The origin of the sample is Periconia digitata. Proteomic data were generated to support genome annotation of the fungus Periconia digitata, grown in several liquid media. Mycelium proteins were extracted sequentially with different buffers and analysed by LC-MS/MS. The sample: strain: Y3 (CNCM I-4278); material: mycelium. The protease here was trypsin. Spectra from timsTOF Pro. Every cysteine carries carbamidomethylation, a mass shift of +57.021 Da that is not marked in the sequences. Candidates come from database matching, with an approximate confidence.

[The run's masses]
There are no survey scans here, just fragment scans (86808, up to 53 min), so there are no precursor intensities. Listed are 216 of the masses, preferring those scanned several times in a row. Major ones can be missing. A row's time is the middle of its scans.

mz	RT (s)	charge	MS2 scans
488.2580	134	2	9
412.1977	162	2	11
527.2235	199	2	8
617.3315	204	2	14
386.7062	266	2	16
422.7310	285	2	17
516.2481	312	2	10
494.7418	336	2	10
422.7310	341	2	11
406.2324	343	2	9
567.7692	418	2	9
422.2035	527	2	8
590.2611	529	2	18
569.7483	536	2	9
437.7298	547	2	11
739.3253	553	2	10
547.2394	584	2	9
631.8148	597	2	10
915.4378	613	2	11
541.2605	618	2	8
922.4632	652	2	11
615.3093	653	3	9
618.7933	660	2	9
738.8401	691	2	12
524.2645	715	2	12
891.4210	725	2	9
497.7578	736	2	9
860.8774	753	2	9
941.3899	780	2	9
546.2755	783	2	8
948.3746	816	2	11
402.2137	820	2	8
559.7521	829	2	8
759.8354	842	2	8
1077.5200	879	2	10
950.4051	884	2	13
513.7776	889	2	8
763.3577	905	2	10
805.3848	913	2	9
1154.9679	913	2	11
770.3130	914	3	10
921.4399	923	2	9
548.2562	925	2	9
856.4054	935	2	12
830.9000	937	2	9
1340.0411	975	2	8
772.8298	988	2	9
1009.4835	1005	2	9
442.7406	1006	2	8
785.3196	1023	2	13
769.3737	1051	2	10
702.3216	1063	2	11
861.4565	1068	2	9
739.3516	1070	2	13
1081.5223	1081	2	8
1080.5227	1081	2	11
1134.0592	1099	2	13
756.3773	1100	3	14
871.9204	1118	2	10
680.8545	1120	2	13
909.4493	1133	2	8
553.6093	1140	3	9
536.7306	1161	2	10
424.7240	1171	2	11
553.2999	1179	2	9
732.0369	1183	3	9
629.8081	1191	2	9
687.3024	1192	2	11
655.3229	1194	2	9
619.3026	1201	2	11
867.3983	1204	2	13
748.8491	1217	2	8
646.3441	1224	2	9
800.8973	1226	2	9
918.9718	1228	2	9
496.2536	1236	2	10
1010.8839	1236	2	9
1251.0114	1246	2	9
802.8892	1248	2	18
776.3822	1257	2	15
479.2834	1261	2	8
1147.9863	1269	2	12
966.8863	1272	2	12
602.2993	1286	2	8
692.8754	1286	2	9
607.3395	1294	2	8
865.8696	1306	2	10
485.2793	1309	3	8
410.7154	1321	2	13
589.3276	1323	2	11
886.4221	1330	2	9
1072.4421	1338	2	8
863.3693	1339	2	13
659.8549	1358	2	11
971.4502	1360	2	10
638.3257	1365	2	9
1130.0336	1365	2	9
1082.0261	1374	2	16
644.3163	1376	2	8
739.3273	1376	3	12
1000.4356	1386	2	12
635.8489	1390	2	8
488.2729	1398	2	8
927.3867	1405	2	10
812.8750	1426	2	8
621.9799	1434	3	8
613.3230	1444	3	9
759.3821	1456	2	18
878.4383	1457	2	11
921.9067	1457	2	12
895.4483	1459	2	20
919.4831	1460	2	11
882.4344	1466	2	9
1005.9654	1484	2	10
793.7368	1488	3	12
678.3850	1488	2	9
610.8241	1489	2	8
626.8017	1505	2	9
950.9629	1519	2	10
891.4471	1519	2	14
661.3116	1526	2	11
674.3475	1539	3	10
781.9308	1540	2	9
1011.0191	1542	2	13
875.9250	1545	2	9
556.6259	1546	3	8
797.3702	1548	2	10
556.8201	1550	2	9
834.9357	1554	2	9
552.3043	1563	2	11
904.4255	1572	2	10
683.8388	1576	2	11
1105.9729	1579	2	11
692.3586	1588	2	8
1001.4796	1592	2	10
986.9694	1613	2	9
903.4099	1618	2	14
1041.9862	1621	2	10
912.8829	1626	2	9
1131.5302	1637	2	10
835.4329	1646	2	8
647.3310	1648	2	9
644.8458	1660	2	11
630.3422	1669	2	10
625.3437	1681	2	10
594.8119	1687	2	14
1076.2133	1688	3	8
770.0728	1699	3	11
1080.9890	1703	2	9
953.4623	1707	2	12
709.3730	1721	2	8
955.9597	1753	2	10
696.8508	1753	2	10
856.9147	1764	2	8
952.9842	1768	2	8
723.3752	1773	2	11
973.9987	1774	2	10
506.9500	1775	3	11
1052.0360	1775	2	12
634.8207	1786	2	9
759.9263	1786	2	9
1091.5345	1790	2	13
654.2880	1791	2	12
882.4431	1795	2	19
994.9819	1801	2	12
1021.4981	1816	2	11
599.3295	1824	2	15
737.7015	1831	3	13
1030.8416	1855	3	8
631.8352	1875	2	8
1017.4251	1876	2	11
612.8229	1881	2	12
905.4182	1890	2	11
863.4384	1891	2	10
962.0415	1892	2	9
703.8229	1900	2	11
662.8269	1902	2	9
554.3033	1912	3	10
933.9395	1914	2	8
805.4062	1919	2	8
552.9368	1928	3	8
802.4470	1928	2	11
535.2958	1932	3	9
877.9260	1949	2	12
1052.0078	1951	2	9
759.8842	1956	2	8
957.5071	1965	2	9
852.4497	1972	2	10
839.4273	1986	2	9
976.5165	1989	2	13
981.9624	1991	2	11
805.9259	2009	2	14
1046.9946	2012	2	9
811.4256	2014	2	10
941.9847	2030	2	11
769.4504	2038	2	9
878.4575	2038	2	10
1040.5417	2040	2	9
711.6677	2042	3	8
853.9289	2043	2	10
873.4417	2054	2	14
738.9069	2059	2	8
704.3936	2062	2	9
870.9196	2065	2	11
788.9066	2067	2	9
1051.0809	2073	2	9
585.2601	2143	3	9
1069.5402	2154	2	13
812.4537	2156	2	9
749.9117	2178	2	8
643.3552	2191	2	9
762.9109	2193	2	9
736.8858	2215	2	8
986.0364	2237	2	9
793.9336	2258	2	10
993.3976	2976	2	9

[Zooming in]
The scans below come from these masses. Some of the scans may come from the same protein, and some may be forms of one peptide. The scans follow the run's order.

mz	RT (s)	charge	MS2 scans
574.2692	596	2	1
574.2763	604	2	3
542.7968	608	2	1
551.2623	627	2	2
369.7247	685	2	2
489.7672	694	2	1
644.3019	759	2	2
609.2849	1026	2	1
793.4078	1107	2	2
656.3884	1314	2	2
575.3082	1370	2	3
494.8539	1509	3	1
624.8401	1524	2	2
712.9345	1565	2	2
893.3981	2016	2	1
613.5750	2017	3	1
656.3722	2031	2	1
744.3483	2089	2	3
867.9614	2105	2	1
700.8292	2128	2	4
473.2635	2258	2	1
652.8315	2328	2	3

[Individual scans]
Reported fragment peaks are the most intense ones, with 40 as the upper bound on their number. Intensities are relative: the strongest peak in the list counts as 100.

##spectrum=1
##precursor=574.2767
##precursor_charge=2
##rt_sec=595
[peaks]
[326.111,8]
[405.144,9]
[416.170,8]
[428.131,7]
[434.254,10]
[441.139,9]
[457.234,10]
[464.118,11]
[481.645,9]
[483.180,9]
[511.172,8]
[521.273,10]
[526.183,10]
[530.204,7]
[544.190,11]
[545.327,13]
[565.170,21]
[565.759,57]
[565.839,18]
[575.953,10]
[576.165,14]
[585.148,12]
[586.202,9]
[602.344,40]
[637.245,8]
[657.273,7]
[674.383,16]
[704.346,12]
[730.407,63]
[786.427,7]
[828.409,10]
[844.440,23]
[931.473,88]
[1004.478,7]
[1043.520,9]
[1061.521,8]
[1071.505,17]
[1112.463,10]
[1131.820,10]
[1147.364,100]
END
Putative IDs: {"SESNGAGGLVEK": "90%"}
Matched peaks:
* 931.473 = y10
* 730.407 = y8
* 565.759 = precursor-NH3(2+)
* 602.344 = y6
* 844.440 = y9
* 545.327 = y5
* 457.234 = y10-H2O(2+)
* 586.202 = b7-NH3

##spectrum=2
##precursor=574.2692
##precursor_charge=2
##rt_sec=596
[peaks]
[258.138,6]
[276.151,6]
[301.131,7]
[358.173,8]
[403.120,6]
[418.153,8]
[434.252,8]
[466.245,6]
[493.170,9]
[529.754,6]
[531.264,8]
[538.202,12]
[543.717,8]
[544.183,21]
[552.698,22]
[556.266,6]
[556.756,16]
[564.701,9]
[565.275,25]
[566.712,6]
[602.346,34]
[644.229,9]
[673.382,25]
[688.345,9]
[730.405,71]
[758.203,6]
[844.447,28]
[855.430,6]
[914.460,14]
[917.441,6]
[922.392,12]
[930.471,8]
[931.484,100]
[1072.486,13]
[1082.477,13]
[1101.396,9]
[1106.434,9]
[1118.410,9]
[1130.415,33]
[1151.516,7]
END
The same precursor as scan 1 and at about the same time. The peaks in common include that scan's y6, y8, y9 and y10.
Putative IDs: {"SESNGAGGLVEK": "90%"}
Matched peaks:
* 931.484 = y10
* 730.405 = y8
* 602.346 = y6
* 844.447 = y9
* 565.275 = precursor-H2O(2+)
* 673.382 = y7
* 914.460 = y10-NH3
* 418.153 = b4
* 466.245 = y10(2+)
* 276.151 = y2

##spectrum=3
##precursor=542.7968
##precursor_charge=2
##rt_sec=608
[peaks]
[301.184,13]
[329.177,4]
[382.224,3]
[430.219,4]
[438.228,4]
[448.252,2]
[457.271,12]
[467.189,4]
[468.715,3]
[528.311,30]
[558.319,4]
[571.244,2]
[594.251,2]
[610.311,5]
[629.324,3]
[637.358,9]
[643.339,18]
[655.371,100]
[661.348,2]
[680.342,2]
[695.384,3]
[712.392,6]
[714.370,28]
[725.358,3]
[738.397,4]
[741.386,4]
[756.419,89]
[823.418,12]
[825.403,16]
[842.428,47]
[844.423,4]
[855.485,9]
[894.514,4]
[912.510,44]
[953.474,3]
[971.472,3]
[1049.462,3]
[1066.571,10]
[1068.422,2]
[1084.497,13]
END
Putative IDs: {"ATGVTPTPAAAK": "99%"}
Matched peaks:
* 655.371 = y7
* 756.419 = y8
* 912.510 = y10
* 301.184 = a4
* 457.271 = y5
* 855.485 = y9
* 637.358 = y7-H2O
* 610.311 = b7-H2O
* 430.219 = b5
* 438.228 = internal-PTPAA
* 329.177 = b4
* 558.319 = y6
Likely interfering peptide: LEQADPAVNK (2+, m/z 542.78): y5 528.311, y6 643.339, y7 714.370, y8 842.428, y9 971.472

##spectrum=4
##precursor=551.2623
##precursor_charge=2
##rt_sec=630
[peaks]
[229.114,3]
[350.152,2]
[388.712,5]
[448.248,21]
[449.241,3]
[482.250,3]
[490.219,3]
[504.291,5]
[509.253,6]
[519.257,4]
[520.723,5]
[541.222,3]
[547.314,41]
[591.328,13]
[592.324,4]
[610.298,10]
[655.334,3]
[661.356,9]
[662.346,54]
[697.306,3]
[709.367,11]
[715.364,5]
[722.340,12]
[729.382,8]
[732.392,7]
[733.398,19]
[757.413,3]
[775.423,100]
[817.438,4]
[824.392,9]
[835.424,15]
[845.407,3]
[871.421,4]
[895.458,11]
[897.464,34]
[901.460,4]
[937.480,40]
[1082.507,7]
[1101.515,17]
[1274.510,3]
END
Putative IDs: {"EHLGEGAGGFK": "50%"}
Matched peaks:
* 835.424 = y9
* 722.340 = y8
* 519.257 = y6-NH3

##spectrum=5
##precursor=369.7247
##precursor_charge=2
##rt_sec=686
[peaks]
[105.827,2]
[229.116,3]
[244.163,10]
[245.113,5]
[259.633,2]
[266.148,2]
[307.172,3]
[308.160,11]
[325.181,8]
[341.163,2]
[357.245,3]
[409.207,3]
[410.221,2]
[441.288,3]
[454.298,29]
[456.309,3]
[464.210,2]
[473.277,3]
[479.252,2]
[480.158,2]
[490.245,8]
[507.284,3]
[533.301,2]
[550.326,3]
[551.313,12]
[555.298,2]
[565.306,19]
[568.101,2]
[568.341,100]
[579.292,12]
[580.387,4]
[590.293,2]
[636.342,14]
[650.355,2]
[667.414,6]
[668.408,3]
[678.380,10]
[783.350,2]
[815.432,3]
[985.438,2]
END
Putative IDs: unassigned

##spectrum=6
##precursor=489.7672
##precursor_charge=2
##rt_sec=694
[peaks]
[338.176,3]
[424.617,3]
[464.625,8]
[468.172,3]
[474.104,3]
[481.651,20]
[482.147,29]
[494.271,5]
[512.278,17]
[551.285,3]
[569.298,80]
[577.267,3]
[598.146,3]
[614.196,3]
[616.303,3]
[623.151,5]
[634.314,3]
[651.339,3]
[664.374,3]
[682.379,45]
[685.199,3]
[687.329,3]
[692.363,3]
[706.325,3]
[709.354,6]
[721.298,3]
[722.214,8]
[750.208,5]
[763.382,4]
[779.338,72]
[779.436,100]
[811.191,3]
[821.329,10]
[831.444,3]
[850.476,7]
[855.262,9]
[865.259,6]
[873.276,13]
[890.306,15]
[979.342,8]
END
Putative IDs: {"GAAPIGPPGNK": "99%"}
Matched peaks:
* 779.436 = y8
* 569.298 = y6
* 682.379 = y7
* 512.278 = y5
* 850.476 = y9

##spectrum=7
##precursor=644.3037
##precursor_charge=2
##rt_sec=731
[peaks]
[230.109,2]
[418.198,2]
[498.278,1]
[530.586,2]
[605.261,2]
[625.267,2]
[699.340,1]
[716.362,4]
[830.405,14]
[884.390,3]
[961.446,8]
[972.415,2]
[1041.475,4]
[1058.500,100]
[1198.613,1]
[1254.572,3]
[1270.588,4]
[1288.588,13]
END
Putative IDs: {"TQPMNANLQDR": "99%"}
Matched peaks:
* 1058.500 = y9
* 830.405 = y7
* 961.446 = y8
* 1041.475 = y9-NH3
* 716.362 = y6
* 230.109 = b2
* 418.198 = y3
* 625.267 = b6-H2O
* 699.340 = y6-NH3

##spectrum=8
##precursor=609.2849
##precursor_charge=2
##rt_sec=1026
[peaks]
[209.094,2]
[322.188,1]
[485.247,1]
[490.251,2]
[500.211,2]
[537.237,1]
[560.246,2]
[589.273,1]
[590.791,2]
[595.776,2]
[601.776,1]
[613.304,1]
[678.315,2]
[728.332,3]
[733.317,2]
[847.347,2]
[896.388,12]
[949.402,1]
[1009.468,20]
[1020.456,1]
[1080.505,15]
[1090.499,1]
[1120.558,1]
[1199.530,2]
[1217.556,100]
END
Putative IDs: {"HAIYQDWER": "99%"}
Matched peaks:
* 1217.556 = precursor
* 1009.468 = y7
* 1080.505 = y8
* 896.388 = y6
* 728.332 = b6
* 733.317 = y5
* 485.247 = b4
* 322.188 = b3
* 613.304 = b5

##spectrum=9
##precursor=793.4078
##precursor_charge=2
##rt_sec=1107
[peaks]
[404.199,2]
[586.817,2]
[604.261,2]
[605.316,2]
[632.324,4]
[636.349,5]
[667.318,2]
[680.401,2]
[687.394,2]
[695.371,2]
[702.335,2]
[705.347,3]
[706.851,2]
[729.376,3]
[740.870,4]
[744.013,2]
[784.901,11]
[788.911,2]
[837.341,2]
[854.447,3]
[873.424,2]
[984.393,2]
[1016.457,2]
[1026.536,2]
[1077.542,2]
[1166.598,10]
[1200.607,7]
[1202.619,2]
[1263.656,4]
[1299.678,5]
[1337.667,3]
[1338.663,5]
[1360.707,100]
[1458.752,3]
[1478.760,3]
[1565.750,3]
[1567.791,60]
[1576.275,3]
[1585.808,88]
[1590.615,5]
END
Putative IDs: {"QPPPPPVDSKPDVAAA": "80%"}
Matched peaks:
* 1360.707 = y14
* 1585.808 = precursor
* 784.901 = precursor-NH3(2+)
* 1166.598 = y12
* 632.324 = y13(2+)
* 1263.656 = y13
* 729.376 = y15(2+)
* 1337.667 = b13-NH3
* 1478.760 = b15-H2O
* 873.424 = y9
* 695.371 = b7-H2O
* 1026.536 = b10-NH3

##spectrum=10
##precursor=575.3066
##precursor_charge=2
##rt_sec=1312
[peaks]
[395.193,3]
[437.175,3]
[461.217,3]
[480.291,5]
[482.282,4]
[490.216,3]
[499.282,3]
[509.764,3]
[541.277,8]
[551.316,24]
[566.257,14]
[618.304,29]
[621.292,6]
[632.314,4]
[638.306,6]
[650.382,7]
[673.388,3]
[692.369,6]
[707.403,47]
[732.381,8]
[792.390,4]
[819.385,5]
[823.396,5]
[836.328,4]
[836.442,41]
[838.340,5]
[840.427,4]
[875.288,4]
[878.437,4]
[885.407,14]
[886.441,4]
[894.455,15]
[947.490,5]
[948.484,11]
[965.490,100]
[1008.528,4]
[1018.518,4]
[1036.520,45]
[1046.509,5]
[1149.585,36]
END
Putative IDs: {"IAEEGVAGLYK": "99%"}
Matched peaks:
* 965.490 = y9
* 707.403 = y7
* 1036.520 = y10
* 836.442 = y8
* 551.316 = y5
* 650.382 = y6
* 947.490 = y9-H2O
* 840.427 = b9
* 1018.518 = y10-H2O
* 509.764 = y10-H2O(2+)

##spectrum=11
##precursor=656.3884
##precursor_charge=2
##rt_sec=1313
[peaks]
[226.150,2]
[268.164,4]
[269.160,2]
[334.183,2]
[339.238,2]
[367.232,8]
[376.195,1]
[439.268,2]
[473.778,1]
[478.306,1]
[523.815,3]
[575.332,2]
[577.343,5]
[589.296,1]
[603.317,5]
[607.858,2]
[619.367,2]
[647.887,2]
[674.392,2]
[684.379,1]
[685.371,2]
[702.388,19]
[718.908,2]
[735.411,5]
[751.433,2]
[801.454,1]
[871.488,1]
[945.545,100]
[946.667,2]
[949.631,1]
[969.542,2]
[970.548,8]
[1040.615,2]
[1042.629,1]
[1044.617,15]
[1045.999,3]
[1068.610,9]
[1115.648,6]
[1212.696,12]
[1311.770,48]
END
Putative IDs: {"VPAVPLASPHVPK": "99%"}
Matched peaks:
* 945.545 = y9
* 1311.770 = precursor
* 1044.617 = y10
* 1212.696 = y12
* 1068.610 = b11
* 367.232 = b4
* 1115.648 = y11
* 735.411 = y7
* 577.343 = y5
* 603.317 = internal-PLASPH
* 268.164 = b3
* 339.238 = a4
* 969.542 = b10
* 1040.615 = a11
* 334.183 = internal-PHV

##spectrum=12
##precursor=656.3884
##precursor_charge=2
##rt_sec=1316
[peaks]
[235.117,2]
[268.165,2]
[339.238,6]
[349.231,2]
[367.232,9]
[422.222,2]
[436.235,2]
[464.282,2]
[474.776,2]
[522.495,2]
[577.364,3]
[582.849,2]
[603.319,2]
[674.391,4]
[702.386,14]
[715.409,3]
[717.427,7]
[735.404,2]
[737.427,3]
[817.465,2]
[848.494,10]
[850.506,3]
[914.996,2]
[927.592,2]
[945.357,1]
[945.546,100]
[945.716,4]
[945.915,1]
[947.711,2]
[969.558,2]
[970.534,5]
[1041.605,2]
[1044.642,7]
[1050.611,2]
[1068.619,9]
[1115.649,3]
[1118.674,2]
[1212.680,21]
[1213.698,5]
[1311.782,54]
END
The same precursor as scan 11 and at about the same time. Recurring here: that scan's b3, b4, b10, b11, y7, y9, y11 and y12.
Putative IDs: {"VPAVPLASPHVPK": "99%"}
Matched peaks:
* 945.546 = y9
* 1212.680 = y12
* 848.494 = y8
* 1068.619 = b11
* 367.232 = b4
* 717.427 = b8-H2O
* 339.238 = a4
* 1115.649 = y11
* 577.364 = b6
* 235.117 = internal-PH
* 1050.611 = b11-H2O
* 969.558 = b10
* 735.404 = y7
* 603.319 = internal-PLASPH
* 268.165 = b3
* 464.282 = b5

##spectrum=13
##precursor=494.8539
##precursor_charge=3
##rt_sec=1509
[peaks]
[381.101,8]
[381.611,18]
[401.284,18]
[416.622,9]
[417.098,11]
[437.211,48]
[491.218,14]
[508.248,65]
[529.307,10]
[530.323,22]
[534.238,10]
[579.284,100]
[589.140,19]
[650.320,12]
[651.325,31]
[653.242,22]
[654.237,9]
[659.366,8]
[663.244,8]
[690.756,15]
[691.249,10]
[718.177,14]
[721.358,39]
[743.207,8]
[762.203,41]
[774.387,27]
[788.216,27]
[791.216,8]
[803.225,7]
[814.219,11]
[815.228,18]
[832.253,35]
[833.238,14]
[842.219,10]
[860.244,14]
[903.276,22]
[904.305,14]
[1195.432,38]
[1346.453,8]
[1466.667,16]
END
Putative IDs: no confident match

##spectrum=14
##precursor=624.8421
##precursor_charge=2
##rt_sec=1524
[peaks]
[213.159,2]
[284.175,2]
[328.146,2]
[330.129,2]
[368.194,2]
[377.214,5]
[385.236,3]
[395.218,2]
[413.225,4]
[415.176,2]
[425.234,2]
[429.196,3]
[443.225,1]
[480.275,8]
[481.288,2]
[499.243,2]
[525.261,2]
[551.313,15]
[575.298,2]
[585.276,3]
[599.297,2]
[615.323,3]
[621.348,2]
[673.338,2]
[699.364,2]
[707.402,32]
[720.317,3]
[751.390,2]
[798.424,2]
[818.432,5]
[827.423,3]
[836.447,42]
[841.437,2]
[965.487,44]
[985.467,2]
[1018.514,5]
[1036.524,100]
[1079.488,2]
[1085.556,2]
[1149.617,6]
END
Compared with scan 10, this peptide measures about 99.07 Da heavier. The peaks in common include that scan's y5, y7, y8, y9 and y10.
Putative IDs: {"VIAEEGVAGLYK": "99%"}
Matched peaks:
* 1036.524 = y10
* 965.487 = y9
* 836.447 = y8
* 707.402 = y7
* 551.313 = y5
* 480.275 = y4
* 1149.617 = y11
* 818.432 = y8-H2O
* 1018.514 = y10-H2O
* 213.159 = b2
* 330.129 = internal-AEE
* 599.297 = b6
* 575.298 = y11(2+)
* 415.176 = internal-EEGV
* 751.390 = b8-H2O

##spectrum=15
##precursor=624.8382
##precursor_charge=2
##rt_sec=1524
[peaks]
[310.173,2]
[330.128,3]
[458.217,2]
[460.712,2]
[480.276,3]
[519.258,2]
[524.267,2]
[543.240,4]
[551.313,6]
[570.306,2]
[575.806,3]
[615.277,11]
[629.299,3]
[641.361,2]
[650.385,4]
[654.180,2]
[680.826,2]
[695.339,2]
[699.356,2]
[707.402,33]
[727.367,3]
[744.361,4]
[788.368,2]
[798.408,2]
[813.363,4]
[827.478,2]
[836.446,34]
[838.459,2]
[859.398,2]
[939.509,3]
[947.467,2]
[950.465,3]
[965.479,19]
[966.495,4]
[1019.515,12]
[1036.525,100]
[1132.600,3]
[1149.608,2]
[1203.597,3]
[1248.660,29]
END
The same precursor as scan 14 and at about the same time. The peaks in common include scan 14's y4, y5, y7, y8, y9, y10 and y11.
Putative IDs: {"VIAEEGVAGLYK": "99%"}
Matched peaks:
* 1036.525 = y10
* 836.446 = y8
* 707.402 = y7
* 965.479 = y9
* 551.313 = y5
* 650.385 = y6
* 480.276 = y4
* 330.128 = internal-AEE
* 939.509 = b10
* 947.467 = y9-H2O
* 524.267 = b5-H2O
* 310.173 = y2
* 1149.608 = y11

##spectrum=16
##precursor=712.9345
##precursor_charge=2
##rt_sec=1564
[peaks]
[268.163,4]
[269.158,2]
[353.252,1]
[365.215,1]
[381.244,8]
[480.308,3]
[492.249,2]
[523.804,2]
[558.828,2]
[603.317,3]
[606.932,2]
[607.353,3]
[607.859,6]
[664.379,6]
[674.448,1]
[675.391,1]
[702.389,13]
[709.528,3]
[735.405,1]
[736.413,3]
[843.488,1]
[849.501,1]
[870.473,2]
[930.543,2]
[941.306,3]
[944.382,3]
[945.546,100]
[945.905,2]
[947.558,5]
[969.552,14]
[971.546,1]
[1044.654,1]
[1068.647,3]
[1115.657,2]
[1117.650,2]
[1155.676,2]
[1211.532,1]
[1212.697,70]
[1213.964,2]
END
Against scan 11, this peptide measures about 113.09 Da heavier. Shared peaks include that scan's y7, y9, y11 and y12.
Putative IDs: {"IVPAVPLASPHVPK": "90%"}
Matched peaks:
* 945.546 = y9
* 1212.697 = y12
* 381.244 = b4
* 664.379 = y6
* 268.163 = internal-VPA
* 480.308 = b5
* 603.317 = internal-PLASPH
* 1115.657 = y11
* 365.215 = internal-PAVP
* 353.252 = a4
* 735.405 = y7

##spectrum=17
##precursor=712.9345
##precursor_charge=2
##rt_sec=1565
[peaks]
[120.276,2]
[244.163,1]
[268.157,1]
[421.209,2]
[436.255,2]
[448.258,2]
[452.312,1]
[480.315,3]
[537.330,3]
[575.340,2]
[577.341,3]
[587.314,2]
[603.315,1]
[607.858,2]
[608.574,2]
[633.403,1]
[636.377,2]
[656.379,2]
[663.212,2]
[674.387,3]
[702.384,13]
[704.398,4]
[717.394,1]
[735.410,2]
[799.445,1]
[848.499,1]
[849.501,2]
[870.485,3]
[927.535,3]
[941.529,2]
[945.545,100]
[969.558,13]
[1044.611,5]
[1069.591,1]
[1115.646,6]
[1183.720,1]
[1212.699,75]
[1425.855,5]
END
The same precursor as scan 16 and at about the same time. The peaks in common include scan 16's b5, y7, y9, y11 and y12.
Putative IDs: {"IVPAVPLASPHVPK": "99%"}
Matched peaks:
* 945.545 = y9
* 1212.699 = y12
* 1115.646 = y11
* 1044.611 = y10
* 480.315 = b5
* 577.341 = y5
* 927.535 = y9-H2O
* 735.410 = y7
* 717.394 = y7-H2O
* 244.163 = y2
* 848.499 = y8

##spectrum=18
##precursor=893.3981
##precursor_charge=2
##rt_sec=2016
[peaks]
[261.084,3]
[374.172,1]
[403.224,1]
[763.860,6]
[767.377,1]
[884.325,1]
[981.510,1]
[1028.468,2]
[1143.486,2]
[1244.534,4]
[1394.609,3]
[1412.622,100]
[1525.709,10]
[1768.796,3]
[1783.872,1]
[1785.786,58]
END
Putative IDs: {"MEIPATDFDFESANAK": "90%"}
Matched peaks:
* 1412.622 = y13
* 1785.786 = precursor
* 1525.709 = y14
* 1244.534 = y11
* 1394.609 = y13-H2O
* 1143.486 = y10
* 1028.468 = y9
* 374.172 = b3
* 403.224 = y4

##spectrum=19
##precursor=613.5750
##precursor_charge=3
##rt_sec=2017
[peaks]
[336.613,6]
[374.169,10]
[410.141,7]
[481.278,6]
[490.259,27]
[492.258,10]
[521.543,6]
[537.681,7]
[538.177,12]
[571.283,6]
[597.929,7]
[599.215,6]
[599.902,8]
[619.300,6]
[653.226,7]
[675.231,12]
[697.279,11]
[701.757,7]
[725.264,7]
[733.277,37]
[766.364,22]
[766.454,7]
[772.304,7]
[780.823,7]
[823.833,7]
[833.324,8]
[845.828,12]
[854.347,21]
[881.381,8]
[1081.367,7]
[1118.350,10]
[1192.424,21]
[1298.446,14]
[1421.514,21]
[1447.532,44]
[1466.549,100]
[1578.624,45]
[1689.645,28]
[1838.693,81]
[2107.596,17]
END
Putative IDs: {"MEIPATDFDFESANAK plus an iron(III) ion in place of three protons (+52.911 Da), site not determined": "40%"}
Matched peaks:
* 1838.693 = precursor
* 1578.624 = y14
* 1447.532 = y13-H2O
* 733.277 = y13(2+)
* 1689.645 = y15-H2O
* 490.259 = y5
* 854.347 = y15(2+)
* 845.828 = y15-NH3(2+)
* 374.169 = b3
* 410.141 = y7(2+)
* 780.823 = y14-H2O(2+)
* 1081.367 = y9
* 336.613 = y6(2+)

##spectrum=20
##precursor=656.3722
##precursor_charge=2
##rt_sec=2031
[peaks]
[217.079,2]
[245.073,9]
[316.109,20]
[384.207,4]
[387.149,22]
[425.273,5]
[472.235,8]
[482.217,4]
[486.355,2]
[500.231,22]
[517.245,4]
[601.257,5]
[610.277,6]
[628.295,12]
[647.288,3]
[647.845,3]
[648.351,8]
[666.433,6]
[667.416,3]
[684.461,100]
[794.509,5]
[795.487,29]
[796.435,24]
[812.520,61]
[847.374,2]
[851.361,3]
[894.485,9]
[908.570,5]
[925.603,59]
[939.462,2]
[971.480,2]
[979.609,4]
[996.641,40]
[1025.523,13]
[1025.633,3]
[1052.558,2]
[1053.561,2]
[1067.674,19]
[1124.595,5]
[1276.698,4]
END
Putative IDs: {"DEAALQPTLLIK": "99%"}
Matched peaks:
* 684.461 = y6
* 812.520 = y7
* 925.603 = y8
* 996.641 = y9
* 795.487 = y7-NH3
* 500.231 = b5
* 387.149 = b4
* 316.109 = b3
* 1067.674 = y10
* 628.295 = b6
* 245.073 = b2
* 472.235 = a5
* 610.277 = b6-H2O
* 908.570 = y8-NH3
* 794.509 = y7-H2O
* 425.273 = internal-PTLL
* 482.217 = b5-H2O
* 979.609 = y9-NH3
* 217.079 = a2
* 939.462 = b9
* 1053.561 = b10 13C
* 1052.558 = b10

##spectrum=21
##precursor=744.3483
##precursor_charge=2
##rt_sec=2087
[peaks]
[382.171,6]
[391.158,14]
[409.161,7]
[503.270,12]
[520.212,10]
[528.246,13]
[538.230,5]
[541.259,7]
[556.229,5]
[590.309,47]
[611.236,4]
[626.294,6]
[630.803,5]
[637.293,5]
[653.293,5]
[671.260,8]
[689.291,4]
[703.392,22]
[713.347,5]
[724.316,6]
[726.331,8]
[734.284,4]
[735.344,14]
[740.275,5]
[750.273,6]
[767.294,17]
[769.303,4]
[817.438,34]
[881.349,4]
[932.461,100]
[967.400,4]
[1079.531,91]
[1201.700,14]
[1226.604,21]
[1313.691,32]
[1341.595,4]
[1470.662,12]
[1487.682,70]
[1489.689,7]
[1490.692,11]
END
Putative IDs: {"SSSFFDNISNELK": "99%"}
Matched peaks:
* 932.461 = y8
* 1079.531 = y9
* 1487.682 = precursor
* 590.309 = y5
* 817.438 = y7
* 703.392 = y6
* 1226.604 = y10
* 767.294 = b7-H2O
* 391.158 = b4-H2O
* 735.344 = precursor-H2O(2+)
* 503.270 = y4
* 671.260 = b6
* 382.171 = internal-SFF
* 556.229 = b5
* 538.230 = b5-H2O
* 967.400 = b9-H2O
* 1341.595 = b12
* 881.349 = b8-NH3

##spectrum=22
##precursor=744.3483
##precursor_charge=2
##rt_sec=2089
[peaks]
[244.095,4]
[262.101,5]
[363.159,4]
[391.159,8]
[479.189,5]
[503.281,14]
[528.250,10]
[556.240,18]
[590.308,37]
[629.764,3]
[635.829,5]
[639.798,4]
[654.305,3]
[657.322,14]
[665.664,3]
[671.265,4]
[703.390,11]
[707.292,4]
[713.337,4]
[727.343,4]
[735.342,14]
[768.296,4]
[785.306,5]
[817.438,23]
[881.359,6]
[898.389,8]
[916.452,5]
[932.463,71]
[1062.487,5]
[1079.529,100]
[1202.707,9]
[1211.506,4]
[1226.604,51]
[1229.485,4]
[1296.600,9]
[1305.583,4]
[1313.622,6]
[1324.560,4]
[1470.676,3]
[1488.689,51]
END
Same precursor as scan 21 and at about the same time. Shared peaks include scan 21's b6, y4, y5, y6, y7, y8, y9 and y10.
Putative IDs: {"SSSFFDNISNELK": "99%"}
Matched peaks:
* 1079.529 = y9
* 932.463 = y8
* 1226.604 = y10
* 590.308 = y5
* 817.438 = y7
* 556.240 = b5
* 735.342 = precursor-H2O(2+)
* 657.322 = y11(2+)
* 503.281 = y4
* 703.390 = y6
* 1296.600 = y11-NH3
* 391.159 = b4-H2O
* 898.389 = b8
* 881.359 = b8-NH3
* 1313.622 = y11
* 785.306 = b7
* 262.101 = b3
* 1062.487 = y9-NH3
* 671.265 = b6
* 244.095 = b3-H2O
* 1324.560 = b12-NH3

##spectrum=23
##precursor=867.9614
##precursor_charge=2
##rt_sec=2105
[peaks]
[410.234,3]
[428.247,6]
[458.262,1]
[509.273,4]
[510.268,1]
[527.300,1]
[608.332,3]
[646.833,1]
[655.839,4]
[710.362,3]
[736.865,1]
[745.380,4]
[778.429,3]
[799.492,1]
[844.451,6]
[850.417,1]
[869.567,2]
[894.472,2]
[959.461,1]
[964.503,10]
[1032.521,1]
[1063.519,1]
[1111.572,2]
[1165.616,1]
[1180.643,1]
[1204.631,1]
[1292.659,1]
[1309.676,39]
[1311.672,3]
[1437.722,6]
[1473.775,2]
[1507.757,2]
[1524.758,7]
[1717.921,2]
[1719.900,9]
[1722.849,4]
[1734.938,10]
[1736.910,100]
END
Putative IDs: none found

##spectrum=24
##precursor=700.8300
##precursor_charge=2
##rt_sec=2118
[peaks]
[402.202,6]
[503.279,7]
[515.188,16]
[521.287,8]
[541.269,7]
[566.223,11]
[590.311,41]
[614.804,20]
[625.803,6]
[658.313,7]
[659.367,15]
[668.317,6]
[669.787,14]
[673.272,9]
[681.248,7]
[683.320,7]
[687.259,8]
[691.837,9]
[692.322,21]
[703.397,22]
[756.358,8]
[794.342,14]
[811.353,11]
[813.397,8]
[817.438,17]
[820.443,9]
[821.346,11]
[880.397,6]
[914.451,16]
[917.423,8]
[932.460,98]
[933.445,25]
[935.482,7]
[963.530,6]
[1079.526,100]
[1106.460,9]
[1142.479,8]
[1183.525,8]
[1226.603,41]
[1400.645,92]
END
Against scan 21, this peptide measures about 87.04 Da lighter. Shared peaks include scan 21's y4, y5, y6, y7, y8, y9 and y10.
Putative IDs: {"SSFFDNISNELK": "99%"}
Matched peaks:
* 1079.526 = y9
* 932.460 = y8
* 590.311 = y5
* 1226.603 = y10
* 703.397 = y6
* 692.322 = precursor-NH3(2+)
* 817.438 = y7
* 914.451 = y8-H2O
* 794.342 = b7-NH3
* 811.353 = b7
* 566.223 = b5-H2O
* 691.837 = precursor-H2O(2+)
* 681.248 = b6-NH3
* 503.279 = y4

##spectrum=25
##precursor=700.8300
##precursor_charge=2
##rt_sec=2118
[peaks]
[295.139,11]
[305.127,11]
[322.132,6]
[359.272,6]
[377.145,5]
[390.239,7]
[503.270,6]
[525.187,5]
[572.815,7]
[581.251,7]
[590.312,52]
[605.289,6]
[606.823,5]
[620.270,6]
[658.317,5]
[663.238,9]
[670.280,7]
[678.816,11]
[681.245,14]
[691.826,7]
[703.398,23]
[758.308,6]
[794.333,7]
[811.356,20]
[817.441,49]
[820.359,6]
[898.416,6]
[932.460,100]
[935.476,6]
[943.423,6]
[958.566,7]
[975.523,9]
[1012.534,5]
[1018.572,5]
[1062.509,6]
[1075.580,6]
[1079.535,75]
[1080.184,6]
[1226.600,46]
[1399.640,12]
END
The same precursor as scan 24 and at about the same time. Recurring here: that scan's b7, y5, y6, y7, y8, y9 and y10.
Putative IDs: {"SSFFDNISNELK": "99%"}
Matched peaks:
* 932.460 = y8
* 1079.535 = y9
* 590.312 = y5
* 817.441 = y7
* 1226.600 = y10
* 703.398 = y6
* 811.356 = b7
* 681.245 = b6-NH3
* 691.826 = precursor-H2O(2+)
* 794.333 = b7-NH3
* 605.289 = y10-NH3(2+)
* 1062.509 = y9-NH3
* 377.145 = internal-FDN

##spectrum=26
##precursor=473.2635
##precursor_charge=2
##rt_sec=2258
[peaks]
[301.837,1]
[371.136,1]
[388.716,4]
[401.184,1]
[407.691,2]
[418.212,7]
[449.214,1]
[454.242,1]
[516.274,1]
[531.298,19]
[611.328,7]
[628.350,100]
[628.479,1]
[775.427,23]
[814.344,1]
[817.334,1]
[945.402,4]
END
Putative IDs: {"GLFPLWGR": "90%"}
Matched peaks:
* 628.350 = y5
* 775.427 = y6
* 531.298 = y4
* 611.328 = y5-NH3
* 418.212 = y3
* 454.242 = internal-PLWG

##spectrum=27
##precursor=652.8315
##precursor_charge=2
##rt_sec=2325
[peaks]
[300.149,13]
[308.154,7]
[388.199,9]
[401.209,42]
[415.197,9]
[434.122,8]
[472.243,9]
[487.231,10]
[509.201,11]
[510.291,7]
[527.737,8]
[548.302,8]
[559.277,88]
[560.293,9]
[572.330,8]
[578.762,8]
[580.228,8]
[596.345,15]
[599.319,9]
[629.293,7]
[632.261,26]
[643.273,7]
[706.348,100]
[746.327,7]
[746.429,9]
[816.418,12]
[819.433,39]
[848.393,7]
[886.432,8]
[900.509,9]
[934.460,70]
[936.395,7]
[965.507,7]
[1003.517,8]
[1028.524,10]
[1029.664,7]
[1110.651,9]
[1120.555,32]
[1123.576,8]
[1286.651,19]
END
Putative IDs: {"ALWDLFSAPER": "99%"}
Matched peaks:
* 706.348 = y6
* 559.277 = y5
* 934.460 = y8
* 401.209 = y3
* 819.433 = y7
* 1120.555 = y9
* 599.319 = b5
* 472.243 = y4
* 415.197 = internal-LWD
* 886.432 = b8-H2O

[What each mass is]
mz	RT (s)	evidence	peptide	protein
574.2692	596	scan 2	SESNGAGGLVEK	C2H2-type domain-containing protein (A0A9W4U4R3)
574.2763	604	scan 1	SESNGAGGLVEK	C2H2-type domain-containing protein (A0A9W4U4R3)
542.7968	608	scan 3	ATGVTPTPAAAK	Uncharacterized protein (A0A9W4U9V1)
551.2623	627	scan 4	EHLGEGAGGFK (uncertain)	C2H2-type domain-containing protein (A0A9W4U4R3), if the peptide is right
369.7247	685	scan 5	unassigned	-
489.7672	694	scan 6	GAAPIGPPGNK	Uncharacterized protein (A0A9W4U9V1)
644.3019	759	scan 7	TQPMNANLQDR	Uncharacterized protein (A0A9W4U9V1)
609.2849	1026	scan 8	HAIYQDWER	C2H2-type domain-containing protein (A0A9W4U4R3)
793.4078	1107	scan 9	QPPPPPVDSKPDVAAA (uncertain)	Uncharacterized protein (A0A9W4U9V1), if the peptide is right
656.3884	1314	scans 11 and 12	VPAVPLASPHVPK	Uncharacterized protein (A0A9W4U9V1)
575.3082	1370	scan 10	IAEEGVAGLYK	Mitochondrial phosphate carrier protein (A0A9W4ULP2)
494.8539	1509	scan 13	unassigned	-
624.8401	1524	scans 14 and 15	VIAEEGVAGLYK	Mitochondrial phosphate carrier protein (A0A9W4ULP2)
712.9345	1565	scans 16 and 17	IVPAVPLASPHVPK	Uncharacterized protein (A0A9W4U9V1)
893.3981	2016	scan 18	MEIPATDFDFESANAK	Uncharacterized protein (A0A9W4U9V1)
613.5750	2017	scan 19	MEIPATDFDFESANAK and an iron(III) ion in place of three protons (+52.911 Da), position not fixed by the fragments (only a guess)	Uncharacterized protein (A0A9W4U9V1), if the peptide is right
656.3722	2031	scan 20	DEAALQPTLLIK	C2H2-type domain-containing protein (A0A9W4U4R3)
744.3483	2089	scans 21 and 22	SSSFFDNISNELK	Uncharacterized protein (A0A9W4U9V1)
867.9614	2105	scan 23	unassigned	-
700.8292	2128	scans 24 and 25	SSFFDNISNELK	Uncharacterized protein (A0A9W4U9V1)
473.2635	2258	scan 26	GLFPLWGR	Mitochondrial phosphate carrier protein (A0A9W4ULP2)
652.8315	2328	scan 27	ALWDLFSAPER	C2H2-type domain-containing protein (A0A9W4U4R3)

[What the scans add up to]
- Scans 1, 2, 8, 20 and 27: 4 peptides of C2H2-type domain-containing protein (PDIGIT_LOCUS2222, A0A9W4U4R3). These scans cover residues 235-243, 261-272, 299-310 and 434-444 of its 889 residues. Scan 4 may belong here too.
- Scans 3, 6, 7, 11, 12, 16, 17, 18, 21, 22, 24 and 25: 8 peptides of Uncharacterized protein (PDIGIT_LOCUS4082, A0A9W4U9V1). These scans cover residues 223-233, 262-273, 315-328, 378-388, 421-436 and 487-499 of its 574 residues. Scans 9 and 19 may belong here too.
- Scans 10, 14, 15 and 26: 3 peptides of Mitochondrial phosphate carrier protein (PDIGIT_LOCUS10053, A0A9W4ULP2). These scans cover residues 162-181 of its 308 residues.